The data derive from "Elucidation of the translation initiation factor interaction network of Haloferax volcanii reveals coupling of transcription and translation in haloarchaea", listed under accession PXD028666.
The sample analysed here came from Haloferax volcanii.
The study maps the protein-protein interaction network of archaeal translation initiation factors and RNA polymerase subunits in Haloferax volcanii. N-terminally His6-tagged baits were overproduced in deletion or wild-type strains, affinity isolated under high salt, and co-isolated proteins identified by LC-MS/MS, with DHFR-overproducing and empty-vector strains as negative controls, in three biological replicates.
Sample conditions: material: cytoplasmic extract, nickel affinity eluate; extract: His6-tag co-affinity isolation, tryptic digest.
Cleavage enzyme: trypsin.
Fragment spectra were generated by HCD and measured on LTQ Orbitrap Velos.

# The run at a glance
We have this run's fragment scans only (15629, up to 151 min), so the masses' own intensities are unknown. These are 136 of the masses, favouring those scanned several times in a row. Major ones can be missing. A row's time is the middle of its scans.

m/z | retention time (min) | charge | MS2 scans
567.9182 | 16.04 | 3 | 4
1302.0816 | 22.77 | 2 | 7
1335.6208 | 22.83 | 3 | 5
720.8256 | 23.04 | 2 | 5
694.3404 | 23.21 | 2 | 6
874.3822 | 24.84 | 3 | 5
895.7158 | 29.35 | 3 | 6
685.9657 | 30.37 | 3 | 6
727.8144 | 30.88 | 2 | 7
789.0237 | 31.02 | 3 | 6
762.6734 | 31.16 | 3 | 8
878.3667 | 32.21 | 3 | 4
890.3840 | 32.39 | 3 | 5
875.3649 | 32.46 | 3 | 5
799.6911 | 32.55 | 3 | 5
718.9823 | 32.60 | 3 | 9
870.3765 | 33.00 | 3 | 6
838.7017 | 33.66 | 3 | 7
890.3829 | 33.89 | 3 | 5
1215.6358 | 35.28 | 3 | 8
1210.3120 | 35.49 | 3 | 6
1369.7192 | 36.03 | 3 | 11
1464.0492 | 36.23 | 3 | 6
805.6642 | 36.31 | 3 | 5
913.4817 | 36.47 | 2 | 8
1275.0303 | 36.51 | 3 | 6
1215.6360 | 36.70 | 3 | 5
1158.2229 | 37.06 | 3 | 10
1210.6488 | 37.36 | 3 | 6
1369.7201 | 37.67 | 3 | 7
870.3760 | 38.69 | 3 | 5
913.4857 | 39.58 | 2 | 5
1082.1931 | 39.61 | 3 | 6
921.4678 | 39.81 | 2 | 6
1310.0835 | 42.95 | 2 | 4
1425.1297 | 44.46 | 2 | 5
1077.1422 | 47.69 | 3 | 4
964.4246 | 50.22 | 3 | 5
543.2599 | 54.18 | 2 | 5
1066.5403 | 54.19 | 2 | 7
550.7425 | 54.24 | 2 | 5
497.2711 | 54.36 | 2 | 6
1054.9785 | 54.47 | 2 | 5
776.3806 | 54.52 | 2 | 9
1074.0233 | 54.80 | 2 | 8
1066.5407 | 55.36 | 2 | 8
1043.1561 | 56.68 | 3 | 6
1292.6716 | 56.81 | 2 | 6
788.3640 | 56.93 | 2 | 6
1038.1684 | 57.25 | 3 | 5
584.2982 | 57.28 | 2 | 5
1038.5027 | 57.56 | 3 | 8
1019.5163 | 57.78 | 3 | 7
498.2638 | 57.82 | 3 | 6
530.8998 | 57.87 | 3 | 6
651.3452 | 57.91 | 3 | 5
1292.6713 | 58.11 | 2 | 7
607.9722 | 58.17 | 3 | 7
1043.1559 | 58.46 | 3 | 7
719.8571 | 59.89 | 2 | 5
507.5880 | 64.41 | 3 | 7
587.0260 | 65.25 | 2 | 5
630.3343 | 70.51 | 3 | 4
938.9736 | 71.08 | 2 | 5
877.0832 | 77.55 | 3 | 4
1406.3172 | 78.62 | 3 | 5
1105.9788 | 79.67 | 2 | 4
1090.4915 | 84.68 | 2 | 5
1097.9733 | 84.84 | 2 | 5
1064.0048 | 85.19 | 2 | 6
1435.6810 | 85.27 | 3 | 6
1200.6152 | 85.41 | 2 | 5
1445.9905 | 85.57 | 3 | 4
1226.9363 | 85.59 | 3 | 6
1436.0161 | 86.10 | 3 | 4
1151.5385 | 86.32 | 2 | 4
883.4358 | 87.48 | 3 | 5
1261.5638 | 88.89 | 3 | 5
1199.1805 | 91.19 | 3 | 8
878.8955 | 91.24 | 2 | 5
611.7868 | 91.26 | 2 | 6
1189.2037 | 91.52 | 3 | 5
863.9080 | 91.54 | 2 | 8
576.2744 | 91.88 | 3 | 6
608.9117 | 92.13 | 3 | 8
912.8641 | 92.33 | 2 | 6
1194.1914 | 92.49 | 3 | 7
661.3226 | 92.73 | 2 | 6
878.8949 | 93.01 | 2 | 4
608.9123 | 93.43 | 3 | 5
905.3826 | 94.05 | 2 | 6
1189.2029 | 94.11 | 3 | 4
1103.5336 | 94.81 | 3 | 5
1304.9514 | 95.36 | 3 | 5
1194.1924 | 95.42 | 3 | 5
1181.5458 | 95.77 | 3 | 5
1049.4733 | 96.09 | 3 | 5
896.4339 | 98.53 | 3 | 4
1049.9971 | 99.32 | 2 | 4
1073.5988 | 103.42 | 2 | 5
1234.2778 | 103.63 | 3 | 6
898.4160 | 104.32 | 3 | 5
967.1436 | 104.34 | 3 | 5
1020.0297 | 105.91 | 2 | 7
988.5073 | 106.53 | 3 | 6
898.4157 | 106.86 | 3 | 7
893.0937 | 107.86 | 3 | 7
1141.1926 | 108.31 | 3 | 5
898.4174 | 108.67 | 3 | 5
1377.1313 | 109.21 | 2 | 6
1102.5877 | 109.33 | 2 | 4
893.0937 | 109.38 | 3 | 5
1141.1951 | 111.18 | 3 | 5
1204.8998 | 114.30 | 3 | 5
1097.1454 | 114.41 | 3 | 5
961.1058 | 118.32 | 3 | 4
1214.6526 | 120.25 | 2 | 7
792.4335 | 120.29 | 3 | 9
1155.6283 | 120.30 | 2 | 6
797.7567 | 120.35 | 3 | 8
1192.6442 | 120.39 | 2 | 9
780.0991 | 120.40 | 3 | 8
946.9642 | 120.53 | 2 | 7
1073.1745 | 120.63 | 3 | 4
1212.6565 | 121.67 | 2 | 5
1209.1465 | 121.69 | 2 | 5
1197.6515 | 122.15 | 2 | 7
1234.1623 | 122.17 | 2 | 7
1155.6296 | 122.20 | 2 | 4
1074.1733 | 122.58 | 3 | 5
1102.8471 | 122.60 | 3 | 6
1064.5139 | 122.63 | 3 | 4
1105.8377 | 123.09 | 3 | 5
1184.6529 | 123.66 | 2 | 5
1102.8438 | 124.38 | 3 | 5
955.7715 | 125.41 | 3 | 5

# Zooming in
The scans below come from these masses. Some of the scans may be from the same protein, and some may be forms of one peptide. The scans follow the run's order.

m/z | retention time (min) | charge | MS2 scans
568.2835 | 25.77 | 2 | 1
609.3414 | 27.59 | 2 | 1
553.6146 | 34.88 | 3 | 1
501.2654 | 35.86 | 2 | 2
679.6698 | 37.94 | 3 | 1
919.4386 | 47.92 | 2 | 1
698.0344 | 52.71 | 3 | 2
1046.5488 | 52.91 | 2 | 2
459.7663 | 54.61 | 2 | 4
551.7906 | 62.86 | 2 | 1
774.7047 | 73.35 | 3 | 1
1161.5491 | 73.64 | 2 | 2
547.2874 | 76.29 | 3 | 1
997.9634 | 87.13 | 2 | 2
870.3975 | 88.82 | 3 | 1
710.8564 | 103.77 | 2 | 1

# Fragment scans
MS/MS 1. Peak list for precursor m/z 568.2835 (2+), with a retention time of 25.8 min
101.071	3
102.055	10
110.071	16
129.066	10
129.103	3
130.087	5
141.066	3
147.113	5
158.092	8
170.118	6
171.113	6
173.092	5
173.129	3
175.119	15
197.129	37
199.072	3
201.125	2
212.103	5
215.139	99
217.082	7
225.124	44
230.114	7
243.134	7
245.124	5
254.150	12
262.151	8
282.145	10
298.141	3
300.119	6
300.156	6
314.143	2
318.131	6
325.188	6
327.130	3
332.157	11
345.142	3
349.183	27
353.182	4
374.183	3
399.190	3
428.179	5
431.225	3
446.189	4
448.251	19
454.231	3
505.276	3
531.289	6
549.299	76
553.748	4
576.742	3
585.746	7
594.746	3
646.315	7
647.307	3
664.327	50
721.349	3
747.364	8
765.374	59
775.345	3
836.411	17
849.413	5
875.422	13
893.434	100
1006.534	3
Peptide: ELGATDTVSSR
Confidence: very high
Source protein: Zinc-dependent alcohol dehydrogenase family protein (JK351_03085, A0A8T5CX06)
Fragment annotation: 101.071 is internal GA-CO, 102.055 is a1, 129.066 is internal GA, 158.092 is y1-NH3, 171.113 is internal LG, 173.092 is internal AT, 173.129 is internal TV-CO, 175.119 is y1, 199.072 is internal TD-H2O, 201.125 is internal TV, 212.103 is internal GAT-H2O, 215.139 is a2, 217.082 is internal TD, 225.124 is b2-H2O, 230.114 is internal GAT, 243.134 is b2, 245.124 is y2-NH3, 262.151 is y2, 282.145 is b3-H2O, 300.119 is internal TDT-H2O, 300.156 is b3, 318.131 is internal TDT, 332.157 is y3-NH3, 345.142 is internal GATD, 349.183 is y3, 353.182 is b4-H2O, 374.183 is y7-H2O²⁺, 431.225 is y4-NH3, 448.251 is y4, 454.231 is b5-H2O, 531.289 is y5-H2O, 549.299 is y5, 646.315 is y6-H2O, 664.327 is y6, 747.364 is y7-H2O, 765.374 is y7, 836.411 is y8, 875.422 is y9-H2O, 893.434 is y9

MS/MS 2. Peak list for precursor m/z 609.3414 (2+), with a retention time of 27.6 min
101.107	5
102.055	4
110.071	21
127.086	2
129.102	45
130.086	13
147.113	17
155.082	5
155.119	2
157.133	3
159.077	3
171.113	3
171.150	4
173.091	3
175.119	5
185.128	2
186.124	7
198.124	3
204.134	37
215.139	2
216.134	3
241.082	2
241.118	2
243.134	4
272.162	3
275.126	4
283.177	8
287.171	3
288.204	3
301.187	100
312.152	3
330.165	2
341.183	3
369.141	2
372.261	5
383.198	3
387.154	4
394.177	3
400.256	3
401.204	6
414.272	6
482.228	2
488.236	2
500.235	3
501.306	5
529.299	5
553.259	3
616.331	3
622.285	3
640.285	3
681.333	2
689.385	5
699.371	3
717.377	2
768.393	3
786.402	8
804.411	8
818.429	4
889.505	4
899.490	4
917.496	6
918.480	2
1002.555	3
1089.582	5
Peptide: KSALESTSLPGK
Confidence: very high
Source protein: DNA gyrase subunit B (gyrB, D4GZ01)
Fragment annotation: 101.107 is a1, 102.055 is immonium E, 127.086 is internal PG-CO, 129.102 is y1-H2O, 130.086 is y1-NH3, 147.113 is y1, 155.082 is internal PG, 157.133 is internal AL-CO, 159.077 is internal SA, 185.128 is internal AL, 186.124 is y2-H2O, 198.124 is b2-H2O, 204.134 is y2, 215.139 is internal LE-CO, 216.134 is b2, 243.134 is internal LE, 272.162 is internal SAL, 283.177 is y3-H2O, 287.171 is b3, 301.187 is y3, 330.165 is internal LES, 372.261 is a4, 400.256 is b4, 401.204 is y8-NH3²⁺, 414.272 is y4, 501.306 is y5, 529.299 is b5, 616.331 is b6, 689.385 is y7, 699.371 is b7-H2O, 717.377 is b7, 786.402 is b8-H2O, 804.411 is b8, 818.429 is y8, 889.505 is a9, 899.490 is b9-H2O, 917.496 is b9, 1002.555 is y10, 1089.582 is y11

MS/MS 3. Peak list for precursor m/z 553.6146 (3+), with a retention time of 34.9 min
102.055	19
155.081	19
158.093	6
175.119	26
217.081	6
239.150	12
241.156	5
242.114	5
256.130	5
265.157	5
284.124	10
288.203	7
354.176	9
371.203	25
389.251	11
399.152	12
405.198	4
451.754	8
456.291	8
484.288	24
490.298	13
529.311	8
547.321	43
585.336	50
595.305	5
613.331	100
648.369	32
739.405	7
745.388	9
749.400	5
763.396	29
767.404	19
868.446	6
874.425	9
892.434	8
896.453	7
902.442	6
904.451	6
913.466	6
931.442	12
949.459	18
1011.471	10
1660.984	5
Peptide: VRDLEPGEDTGTTIR
Confidence: very high
Source protein: DNA gyrase subunit B (gyrB, D4GZ01)
Fragment annotation: 102.055 is immonium E, 155.081 is internal PG, 158.093 is y1-NH3, 175.119 is y1, 217.081 is internal DT, 239.150 is b2-NH3, 265.157 is y5-H2O²⁺, 284.124 is internal EPG, 288.203 is y2, 354.176 is b3-NH3, 371.203 is b3, 389.251 is y3, 399.152 is internal PGED, 456.291 is a4, 484.288 is b4, 490.298 is y4, 529.311 is y5-H2O, 547.321 is y5, 585.336 is a5, 613.331 is b5, 648.369 is y6, 739.405 is a7, 745.388 is y7-H2O, 749.400 is b7-H2O, 763.396 is y7, 767.404 is b7, 874.425 is y8-H2O, 892.434 is y8, 896.453 is b8, 931.442 is y9-H2O, 949.459 is y9, 1011.471 is b9

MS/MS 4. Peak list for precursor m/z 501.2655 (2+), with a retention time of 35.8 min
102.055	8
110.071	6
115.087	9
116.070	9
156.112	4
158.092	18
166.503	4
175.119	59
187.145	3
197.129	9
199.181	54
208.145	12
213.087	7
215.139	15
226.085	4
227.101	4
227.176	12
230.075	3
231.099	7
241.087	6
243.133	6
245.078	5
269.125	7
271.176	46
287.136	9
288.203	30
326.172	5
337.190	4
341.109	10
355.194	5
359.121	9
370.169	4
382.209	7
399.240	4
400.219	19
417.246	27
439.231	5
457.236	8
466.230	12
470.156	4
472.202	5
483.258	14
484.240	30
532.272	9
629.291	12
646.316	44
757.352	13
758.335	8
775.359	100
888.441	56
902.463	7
Peptide: ILENDEIR
Confidence: very high
Source protein: DNA gyrase subunit B (gyrB, D4GZ01)
Fragment annotation: 102.055 is immonium E, 158.092 is y1-NH3, 175.119 is y1, 199.181 is a2, 215.139 is internal LE-CO, 227.176 is b2, 243.133 is internal LE, 245.078 is internal DE, 271.176 is y2-NH3, 288.203 is y2, 341.109 is internal END-H2O, 359.121 is internal END, 400.219 is y3-NH3, 417.246 is y3, 472.202 is internal LEND, 532.272 is y4, 629.291 is y5-NH3, 646.316 is y5, 757.352 is y6-H2O, 758.335 is y6-NH3, 775.359 is y6, 888.441 is y7

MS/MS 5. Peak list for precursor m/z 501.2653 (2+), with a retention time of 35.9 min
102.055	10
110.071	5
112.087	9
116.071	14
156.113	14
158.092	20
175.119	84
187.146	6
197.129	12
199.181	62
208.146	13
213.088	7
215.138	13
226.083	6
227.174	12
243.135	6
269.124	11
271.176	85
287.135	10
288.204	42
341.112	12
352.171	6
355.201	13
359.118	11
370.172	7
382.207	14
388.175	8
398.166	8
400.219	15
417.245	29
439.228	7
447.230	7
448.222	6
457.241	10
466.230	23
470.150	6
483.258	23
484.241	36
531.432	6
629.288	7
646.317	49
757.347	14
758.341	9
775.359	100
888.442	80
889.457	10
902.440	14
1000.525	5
The same precursor as scan 4 and at about the same time. The peaks in common include scan 4's b2, y1, y2, y3, y5, y6 and y7.
Peptide: ILENDEIR
Confidence: very high
Source protein: DNA gyrase subunit B (gyrB, D4GZ01)
Fragment annotation: 102.055 is immonium E, 112.087 is immonium R-NH3, 158.092 is y1-NH3, 175.119 is y1, 199.181 is a2, 215.138 is internal LE-CO, 227.174 is b2, 243.135 is internal LE, 271.176 is y2-NH3, 288.204 is y2, 341.112 is internal END-H2O, 359.118 is internal END, 400.219 is y3-NH3, 417.245 is y3, 629.288 is y5-NH3, 646.317 is y5, 757.347 is y6-H2O, 758.341 is y6-NH3, 775.359 is y6, 888.442 is y7

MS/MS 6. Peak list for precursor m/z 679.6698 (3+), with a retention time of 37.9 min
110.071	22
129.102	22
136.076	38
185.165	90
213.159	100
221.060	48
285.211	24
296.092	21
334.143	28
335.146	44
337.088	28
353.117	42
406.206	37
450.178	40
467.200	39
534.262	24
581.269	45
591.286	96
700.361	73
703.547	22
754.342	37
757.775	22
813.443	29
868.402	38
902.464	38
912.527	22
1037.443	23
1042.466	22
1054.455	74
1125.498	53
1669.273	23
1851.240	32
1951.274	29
Peptide: AKEAGSGVLVAGENYGQGSSR
Confidence: high
Source protein: Aconitate hydratase (JK351_12375, A0A8T5CD12)
Fragment annotation: 136.076 is immonium Y, 185.165 is internal VL-CO, 213.159 is internal VL, 406.206 is y4, 534.262 is y5, 591.286 is y6, 700.361 is b8, 754.342 is y7, 813.443 is b9, 868.402 is y8, 912.527 is b10, 1037.443 is y10-NH3, 1054.455 is y10, 1125.498 is y11

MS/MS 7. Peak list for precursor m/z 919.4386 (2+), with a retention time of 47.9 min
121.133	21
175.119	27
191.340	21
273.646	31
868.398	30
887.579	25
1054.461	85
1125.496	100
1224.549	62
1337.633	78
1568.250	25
Compared with scan 6, the neutral mass is about 199.12 Da lighter. The peaks in common include that scan's y8, y10 and y11.
Peptide: EAGSGVLVAGENYGQGSSR
Confidence: high
Source protein: Aconitate hydratase (JK351_12375, A0A8T5CD12)
Fragment annotation: 175.119 is y1, 868.398 is y8, 1054.461 is y10, 1125.496 is y11, 1224.549 is y12, 1337.633 is y13

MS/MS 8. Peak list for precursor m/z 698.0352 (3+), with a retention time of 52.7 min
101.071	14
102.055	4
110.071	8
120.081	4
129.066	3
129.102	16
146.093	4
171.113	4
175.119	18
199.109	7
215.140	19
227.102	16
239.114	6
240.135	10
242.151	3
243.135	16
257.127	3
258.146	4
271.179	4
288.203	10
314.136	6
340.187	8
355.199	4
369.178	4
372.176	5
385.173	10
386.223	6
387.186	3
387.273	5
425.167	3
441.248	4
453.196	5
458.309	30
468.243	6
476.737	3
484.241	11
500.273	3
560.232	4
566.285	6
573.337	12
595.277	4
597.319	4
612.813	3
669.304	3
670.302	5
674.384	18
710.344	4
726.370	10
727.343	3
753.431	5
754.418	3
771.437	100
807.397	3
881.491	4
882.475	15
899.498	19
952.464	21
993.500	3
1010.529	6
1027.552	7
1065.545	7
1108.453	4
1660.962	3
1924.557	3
Peptide: IEEKPEPELQQPTDAVIR
Confidence: very high
Source protein: Zinc-dependent alcohol dehydrogenase family protein (JK351_03085, A0A8T5CX06)
Fragment annotation: 101.071 is immonium Q, 102.055 is immonium E, 171.113 is internal AV, 175.119 is y1, 199.109 is internal PT, 215.140 is a2, 227.102 is internal PE, 240.135 is internal EK-H2O, 242.151 is internal LQ, 243.135 is b2, 257.127 is internal QQ, 258.146 is internal EK, 271.179 is y2-NH3, 288.203 is y2, 314.136 is internal PTD, 340.187 is internal PEL, 355.199 is internal EKP, 369.178 is internal EEK-H2O, 372.176 is b3, 385.173 is internal PTDA, 386.223 is y7²⁺, 387.186 is internal EEK, 387.273 is y3, 441.248 is y8-H2O²⁺, 453.196 is internal PEPE, 458.309 is y4, 468.243 is internal PELQ, 476.737 is b8²⁺, 484.241 is internal EEKP, 500.273 is b4, 566.285 is internal PEPEL, 573.337 is y5, 597.319 is b5, 674.384 is y6, 726.370 is b6, 753.431 is y7-H2O, 754.418 is y7-NH3, 771.437 is y7, 881.491 is y8-H2O, 882.475 is y8-NH3, 899.498 is y8, 952.464 is b8, 1010.529 is y9-NH3, 1027.552 is y9, 1065.545 is b9

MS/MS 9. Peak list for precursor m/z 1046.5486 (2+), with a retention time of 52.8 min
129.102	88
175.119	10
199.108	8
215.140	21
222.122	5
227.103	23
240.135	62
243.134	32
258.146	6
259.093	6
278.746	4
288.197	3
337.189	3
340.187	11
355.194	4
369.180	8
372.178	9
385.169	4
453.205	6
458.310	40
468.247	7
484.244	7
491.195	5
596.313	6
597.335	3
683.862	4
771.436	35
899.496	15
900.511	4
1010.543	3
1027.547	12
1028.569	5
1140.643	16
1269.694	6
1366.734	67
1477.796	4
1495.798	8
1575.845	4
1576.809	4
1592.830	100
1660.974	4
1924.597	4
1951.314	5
Same neutral mass as scan 8, in a different charge state and at about the same time. Shared peaks include scan 8's b2, b3, y1, y4, y7, y8 and y9.
Peptide: IEEKPEPELQQPTDAVIR
Confidence: very high
Source protein: Zinc-dependent alcohol dehydrogenase family protein (JK351_03085, A0A8T5CX06)
Fragment annotation: 175.119 is y1, 199.108 is internal PT, 215.140 is a2, 227.103 is internal PE, 240.135 is internal EK-H2O, 243.134 is b2, 258.146 is internal EK, 259.093 is internal EE, 340.187 is internal PEL, 372.178 is b3, 458.310 is y4, 468.247 is internal PELQ, 484.244 is internal EEKP, 683.862 is y12²⁺, 771.436 is y7, 899.496 is y8, 1027.547 is y9, 1140.643 is y10, 1269.694 is y11, 1366.734 is y12, 1592.830 is y14

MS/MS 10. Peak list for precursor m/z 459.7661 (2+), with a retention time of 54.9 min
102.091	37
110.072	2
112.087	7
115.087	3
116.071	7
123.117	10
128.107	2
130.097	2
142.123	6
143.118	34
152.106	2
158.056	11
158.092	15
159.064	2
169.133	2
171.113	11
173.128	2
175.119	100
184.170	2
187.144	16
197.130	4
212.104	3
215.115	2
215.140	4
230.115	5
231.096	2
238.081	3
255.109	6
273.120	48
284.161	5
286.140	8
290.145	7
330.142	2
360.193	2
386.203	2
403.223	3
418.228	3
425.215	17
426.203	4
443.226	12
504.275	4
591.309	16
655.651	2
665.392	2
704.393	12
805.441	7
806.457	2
Peptide: unknown

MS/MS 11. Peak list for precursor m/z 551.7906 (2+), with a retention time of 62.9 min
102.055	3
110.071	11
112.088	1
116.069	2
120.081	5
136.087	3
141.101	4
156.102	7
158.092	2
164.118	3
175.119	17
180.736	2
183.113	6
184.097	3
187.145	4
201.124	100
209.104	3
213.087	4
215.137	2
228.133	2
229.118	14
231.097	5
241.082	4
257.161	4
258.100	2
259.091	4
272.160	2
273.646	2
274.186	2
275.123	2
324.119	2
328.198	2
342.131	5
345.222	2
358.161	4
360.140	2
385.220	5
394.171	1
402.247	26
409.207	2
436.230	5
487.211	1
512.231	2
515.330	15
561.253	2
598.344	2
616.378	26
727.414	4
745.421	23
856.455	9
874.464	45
Peptide: DIEETLGAVR
Confidence: very high
Source protein: UPF0145 protein JK351_01350 (JK351_01350, A0A8T5BX32)
Fragment annotation: 102.055 is immonium E, 112.088 is immonium R-NH3, 158.092 is y1-NH3, 175.119 is y1, 187.145 is internal TL-CO, 201.124 is a2, 213.087 is internal ET-H2O, 215.137 is internal TL, 228.133 is internal GAV, 229.118 is b2, 231.097 is internal ET, 241.082 is internal EE-H2O, 257.161 is y2-NH3, 259.091 is internal EE, 272.160 is internal TLG, 274.186 is y2, 328.198 is y3-NH3, 342.131 is internal EET-H2O, 345.222 is y3, 358.161 is b3, 360.140 is internal EET, 385.220 is y4-NH3, 402.247 is y4, 515.330 is y5, 616.378 is y6, 727.414 is y7-H2O, 745.421 is y7, 856.455 is y8-H2O, 874.464 is y8

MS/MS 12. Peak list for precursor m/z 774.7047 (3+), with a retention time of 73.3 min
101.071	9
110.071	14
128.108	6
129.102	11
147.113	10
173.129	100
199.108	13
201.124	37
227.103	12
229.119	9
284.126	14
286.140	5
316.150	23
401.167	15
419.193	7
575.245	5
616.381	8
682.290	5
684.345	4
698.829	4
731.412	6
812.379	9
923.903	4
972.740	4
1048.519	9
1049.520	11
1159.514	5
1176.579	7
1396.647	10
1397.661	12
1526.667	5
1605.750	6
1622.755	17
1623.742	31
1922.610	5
Peptide: TVDLDGVPEGYQAMDDREAIK
Confidence: high
Source protein: Zinc-dependent alcohol dehydrogenase family protein (JK351_03085, A0A8T5CX06)
Fragment annotation: 101.071 is immonium Q, 129.102 is y1-H2O, 147.113 is y1, 173.129 is a2, 199.108 is internal PE-CO, 201.124 is b2, 227.103 is internal PE, 229.119 is internal DL, 284.126 is internal PEG, 286.140 is internal LDG, 316.150 is b3, 401.167 is internal DLDG, 575.245 is internal PEGYQ, 616.381 is y5, 698.829 is y12²⁺, 731.412 is y6, 1048.519 is y9, 1049.520 is y9 isotope, 1176.579 is y10, 1396.647 is y12, 1397.661 is y12 isotope, 1605.750 is y14-NH3, 1622.755 is y14

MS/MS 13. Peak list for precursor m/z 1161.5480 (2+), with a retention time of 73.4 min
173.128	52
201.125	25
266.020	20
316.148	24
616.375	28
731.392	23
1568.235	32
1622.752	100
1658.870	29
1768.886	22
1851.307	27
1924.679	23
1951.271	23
Same neutral mass as scan 12, in a different charge state and at about the same time. The peaks in common include that scan's b2, b3, y5 and y14.
Peptide: TVDLDGVPEGYQAMDDREAIK
Confidence: high
Source protein: Zinc-dependent alcohol dehydrogenase family protein (JK351_03085, A0A8T5CX06)
Fragment annotation: 173.128 is a2, 201.125 is b2, 316.148 is b3, 616.375 is y5, 731.392 is y6, 1622.752 is y14

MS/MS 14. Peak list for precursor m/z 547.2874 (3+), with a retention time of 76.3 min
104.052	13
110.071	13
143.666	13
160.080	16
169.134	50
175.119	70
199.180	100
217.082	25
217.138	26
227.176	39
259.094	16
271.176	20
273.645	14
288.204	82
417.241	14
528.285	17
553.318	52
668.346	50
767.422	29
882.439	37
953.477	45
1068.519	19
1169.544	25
Peptide: LILMTDADVDGAHIR
Confidence: very high
Source protein: DNA gyrase subunit B (gyrB, D4GZ01)
Fragment annotation: 104.052 is immonium M, 110.071 is immonium H, 175.119 is y1, 199.180 is a2, 217.082 is internal TD, 227.176 is b2, 271.176 is y2-NH3, 288.204 is y2, 553.318 is y5, 668.346 is y6, 767.422 is y7, 882.439 is y8, 953.477 is y9, 1068.519 is y10, 1169.544 is y11

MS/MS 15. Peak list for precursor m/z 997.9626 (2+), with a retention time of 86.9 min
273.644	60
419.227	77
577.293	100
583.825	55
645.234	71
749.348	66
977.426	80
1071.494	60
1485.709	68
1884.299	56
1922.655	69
Peptide: DPSESELFIVEGDSAGGSAK
Confidence: low
Source protein: a variant or close relative of DNA gyrase subunit B (gyrB, D4GZ01), if the peptide is right
Fragment annotation: 419.227 is y5, 577.293 is y7, 645.234 is b6, 749.348 is y9

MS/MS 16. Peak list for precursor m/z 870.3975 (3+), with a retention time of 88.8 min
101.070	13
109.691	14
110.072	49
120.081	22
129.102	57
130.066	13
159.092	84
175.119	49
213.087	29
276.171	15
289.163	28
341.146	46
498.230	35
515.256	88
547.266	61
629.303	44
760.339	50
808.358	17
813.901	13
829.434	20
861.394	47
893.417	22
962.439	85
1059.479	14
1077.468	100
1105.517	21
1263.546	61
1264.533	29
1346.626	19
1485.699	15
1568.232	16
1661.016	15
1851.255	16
Peptide: FKGLGEM[Oxidation]NPDQLWDTTMNPENR
Confidence: very high
Source protein: DNA gyrase subunit B (gyrB, D4GZ01)
Fragment annotation: 120.081 is immonium F, 159.092 is immonium W, 175.119 is y1, 213.087 is internal PD, 276.171 is b2, 289.163 is y2, 341.146 is internal PDQ, 498.230 is y4-NH3, 515.256 is y4, 629.303 is y5, 760.339 is y6, 861.394 is y7, 893.417 is b8, 962.439 is y8, 1077.468 is y9, 1105.517 is b10, 1263.546 is y10, 1346.626 is b12

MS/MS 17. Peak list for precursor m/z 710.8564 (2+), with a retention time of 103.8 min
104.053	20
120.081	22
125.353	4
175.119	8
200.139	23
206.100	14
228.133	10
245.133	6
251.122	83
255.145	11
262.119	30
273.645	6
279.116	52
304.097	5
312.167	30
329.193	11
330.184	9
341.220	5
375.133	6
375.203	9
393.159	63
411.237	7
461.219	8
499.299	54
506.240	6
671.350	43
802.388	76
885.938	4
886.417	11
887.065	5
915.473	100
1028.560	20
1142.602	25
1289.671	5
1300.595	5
Peptide: MFNILMGDAVGPR
Confidence: very high
Source protein: DNA gyrase subunit B (gyrB, D4GZ01)
Fragment annotation: 104.053 is immonium M, 120.081 is immonium F, 175.119 is y1, 200.139 is internal NI-CO, 228.133 is internal NI, 245.133 is internal LM, 251.122 is a2, 255.145 is y2-NH3, 262.119 is internal FN, 279.116 is b2, 304.097 is internal MGD, 312.167 is y3-NH3, 329.193 is y3, 341.220 is internal NIL, 375.133 is internal MGDA, 375.203 is internal FNI, 393.159 is b3, 411.237 is y4-NH3, 499.299 is y5, 506.240 is b4, 671.350 is y7, 802.388 is y8, 915.473 is y9, 1028.560 is y10, 1142.602 is y11, 1289.671 is y12

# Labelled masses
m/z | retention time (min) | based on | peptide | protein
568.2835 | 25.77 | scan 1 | ELGATDTVSSR | Zinc-dependent alcohol dehydrogenase family protein (A0A8T5CX06)
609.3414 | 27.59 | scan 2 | KSALESTSLPGK | gyrB
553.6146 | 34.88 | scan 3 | VRDLEPGEDTGTTIR | gyrB
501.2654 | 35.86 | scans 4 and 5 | ILENDEIR | gyrB
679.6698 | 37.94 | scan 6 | AKEAGSGVLVAGENYGQGSSR | Aconitate hydratase (A0A8T5CD12)
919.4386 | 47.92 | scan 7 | EAGSGVLVAGENYGQGSSR | Aconitate hydratase (A0A8T5CD12)
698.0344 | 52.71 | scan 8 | IEEKPEPELQQPTDAVIR | Zinc-dependent alcohol dehydrogenase family protein (A0A8T5CX06)
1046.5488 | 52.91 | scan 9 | IEEKPEPELQQPTDAVIR | Zinc-dependent alcohol dehydrogenase family protein (A0A8T5CX06)
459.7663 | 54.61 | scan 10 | unassigned | -
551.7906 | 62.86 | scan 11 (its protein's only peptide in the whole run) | DIEETLGAVR | UPF0145 protein JK351_01350 (A0A8T5BX32) (rests on one peptide)
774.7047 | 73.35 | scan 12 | TVDLDGVPEGYQAMDDREAIK | Zinc-dependent alcohol dehydrogenase family protein (A0A8T5CX06)
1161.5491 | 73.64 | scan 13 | TVDLDGVPEGYQAMDDREAIK | Zinc-dependent alcohol dehydrogenase family protein (A0A8T5CX06)
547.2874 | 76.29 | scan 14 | LILMTDADVDGAHIR | gyrB
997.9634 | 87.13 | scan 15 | DPSESELFIVEGDSAGGSAK (uncertain) | a variant or close relative of gyrB, if the peptide is right
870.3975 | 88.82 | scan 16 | FKGLGEM[Oxidation]NPDQLWDTTMNPENR | gyrB
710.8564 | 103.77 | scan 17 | MFNILMGDAVGPR | gyrB

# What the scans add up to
- Scans 1, 8, 9, 12 and 13: 3 peptides of Zinc-dependent alcohol dehydrogenase family protein (JK351_03085, A0A8T5CX06). These scans cover residues 14-31, 214-224 and 322-342 of its 349 residues.
- Scans 2, 3, 4, 5, 14, 16 and 17: 6 peptides of DNA gyrase subunit B (gyrB, D4GZ01). These scans cover residues 159-173, 400-411, 466-473, 497-511, 574-595 and 611-623 of its 639 residues. Scan 15 may belong here too.
- Scans 6 and 7: 2 peptides of Aconitate hydratase (JK351_12375, A0A8T5CD12). These scans cover residues 519-539 of its 654 residues.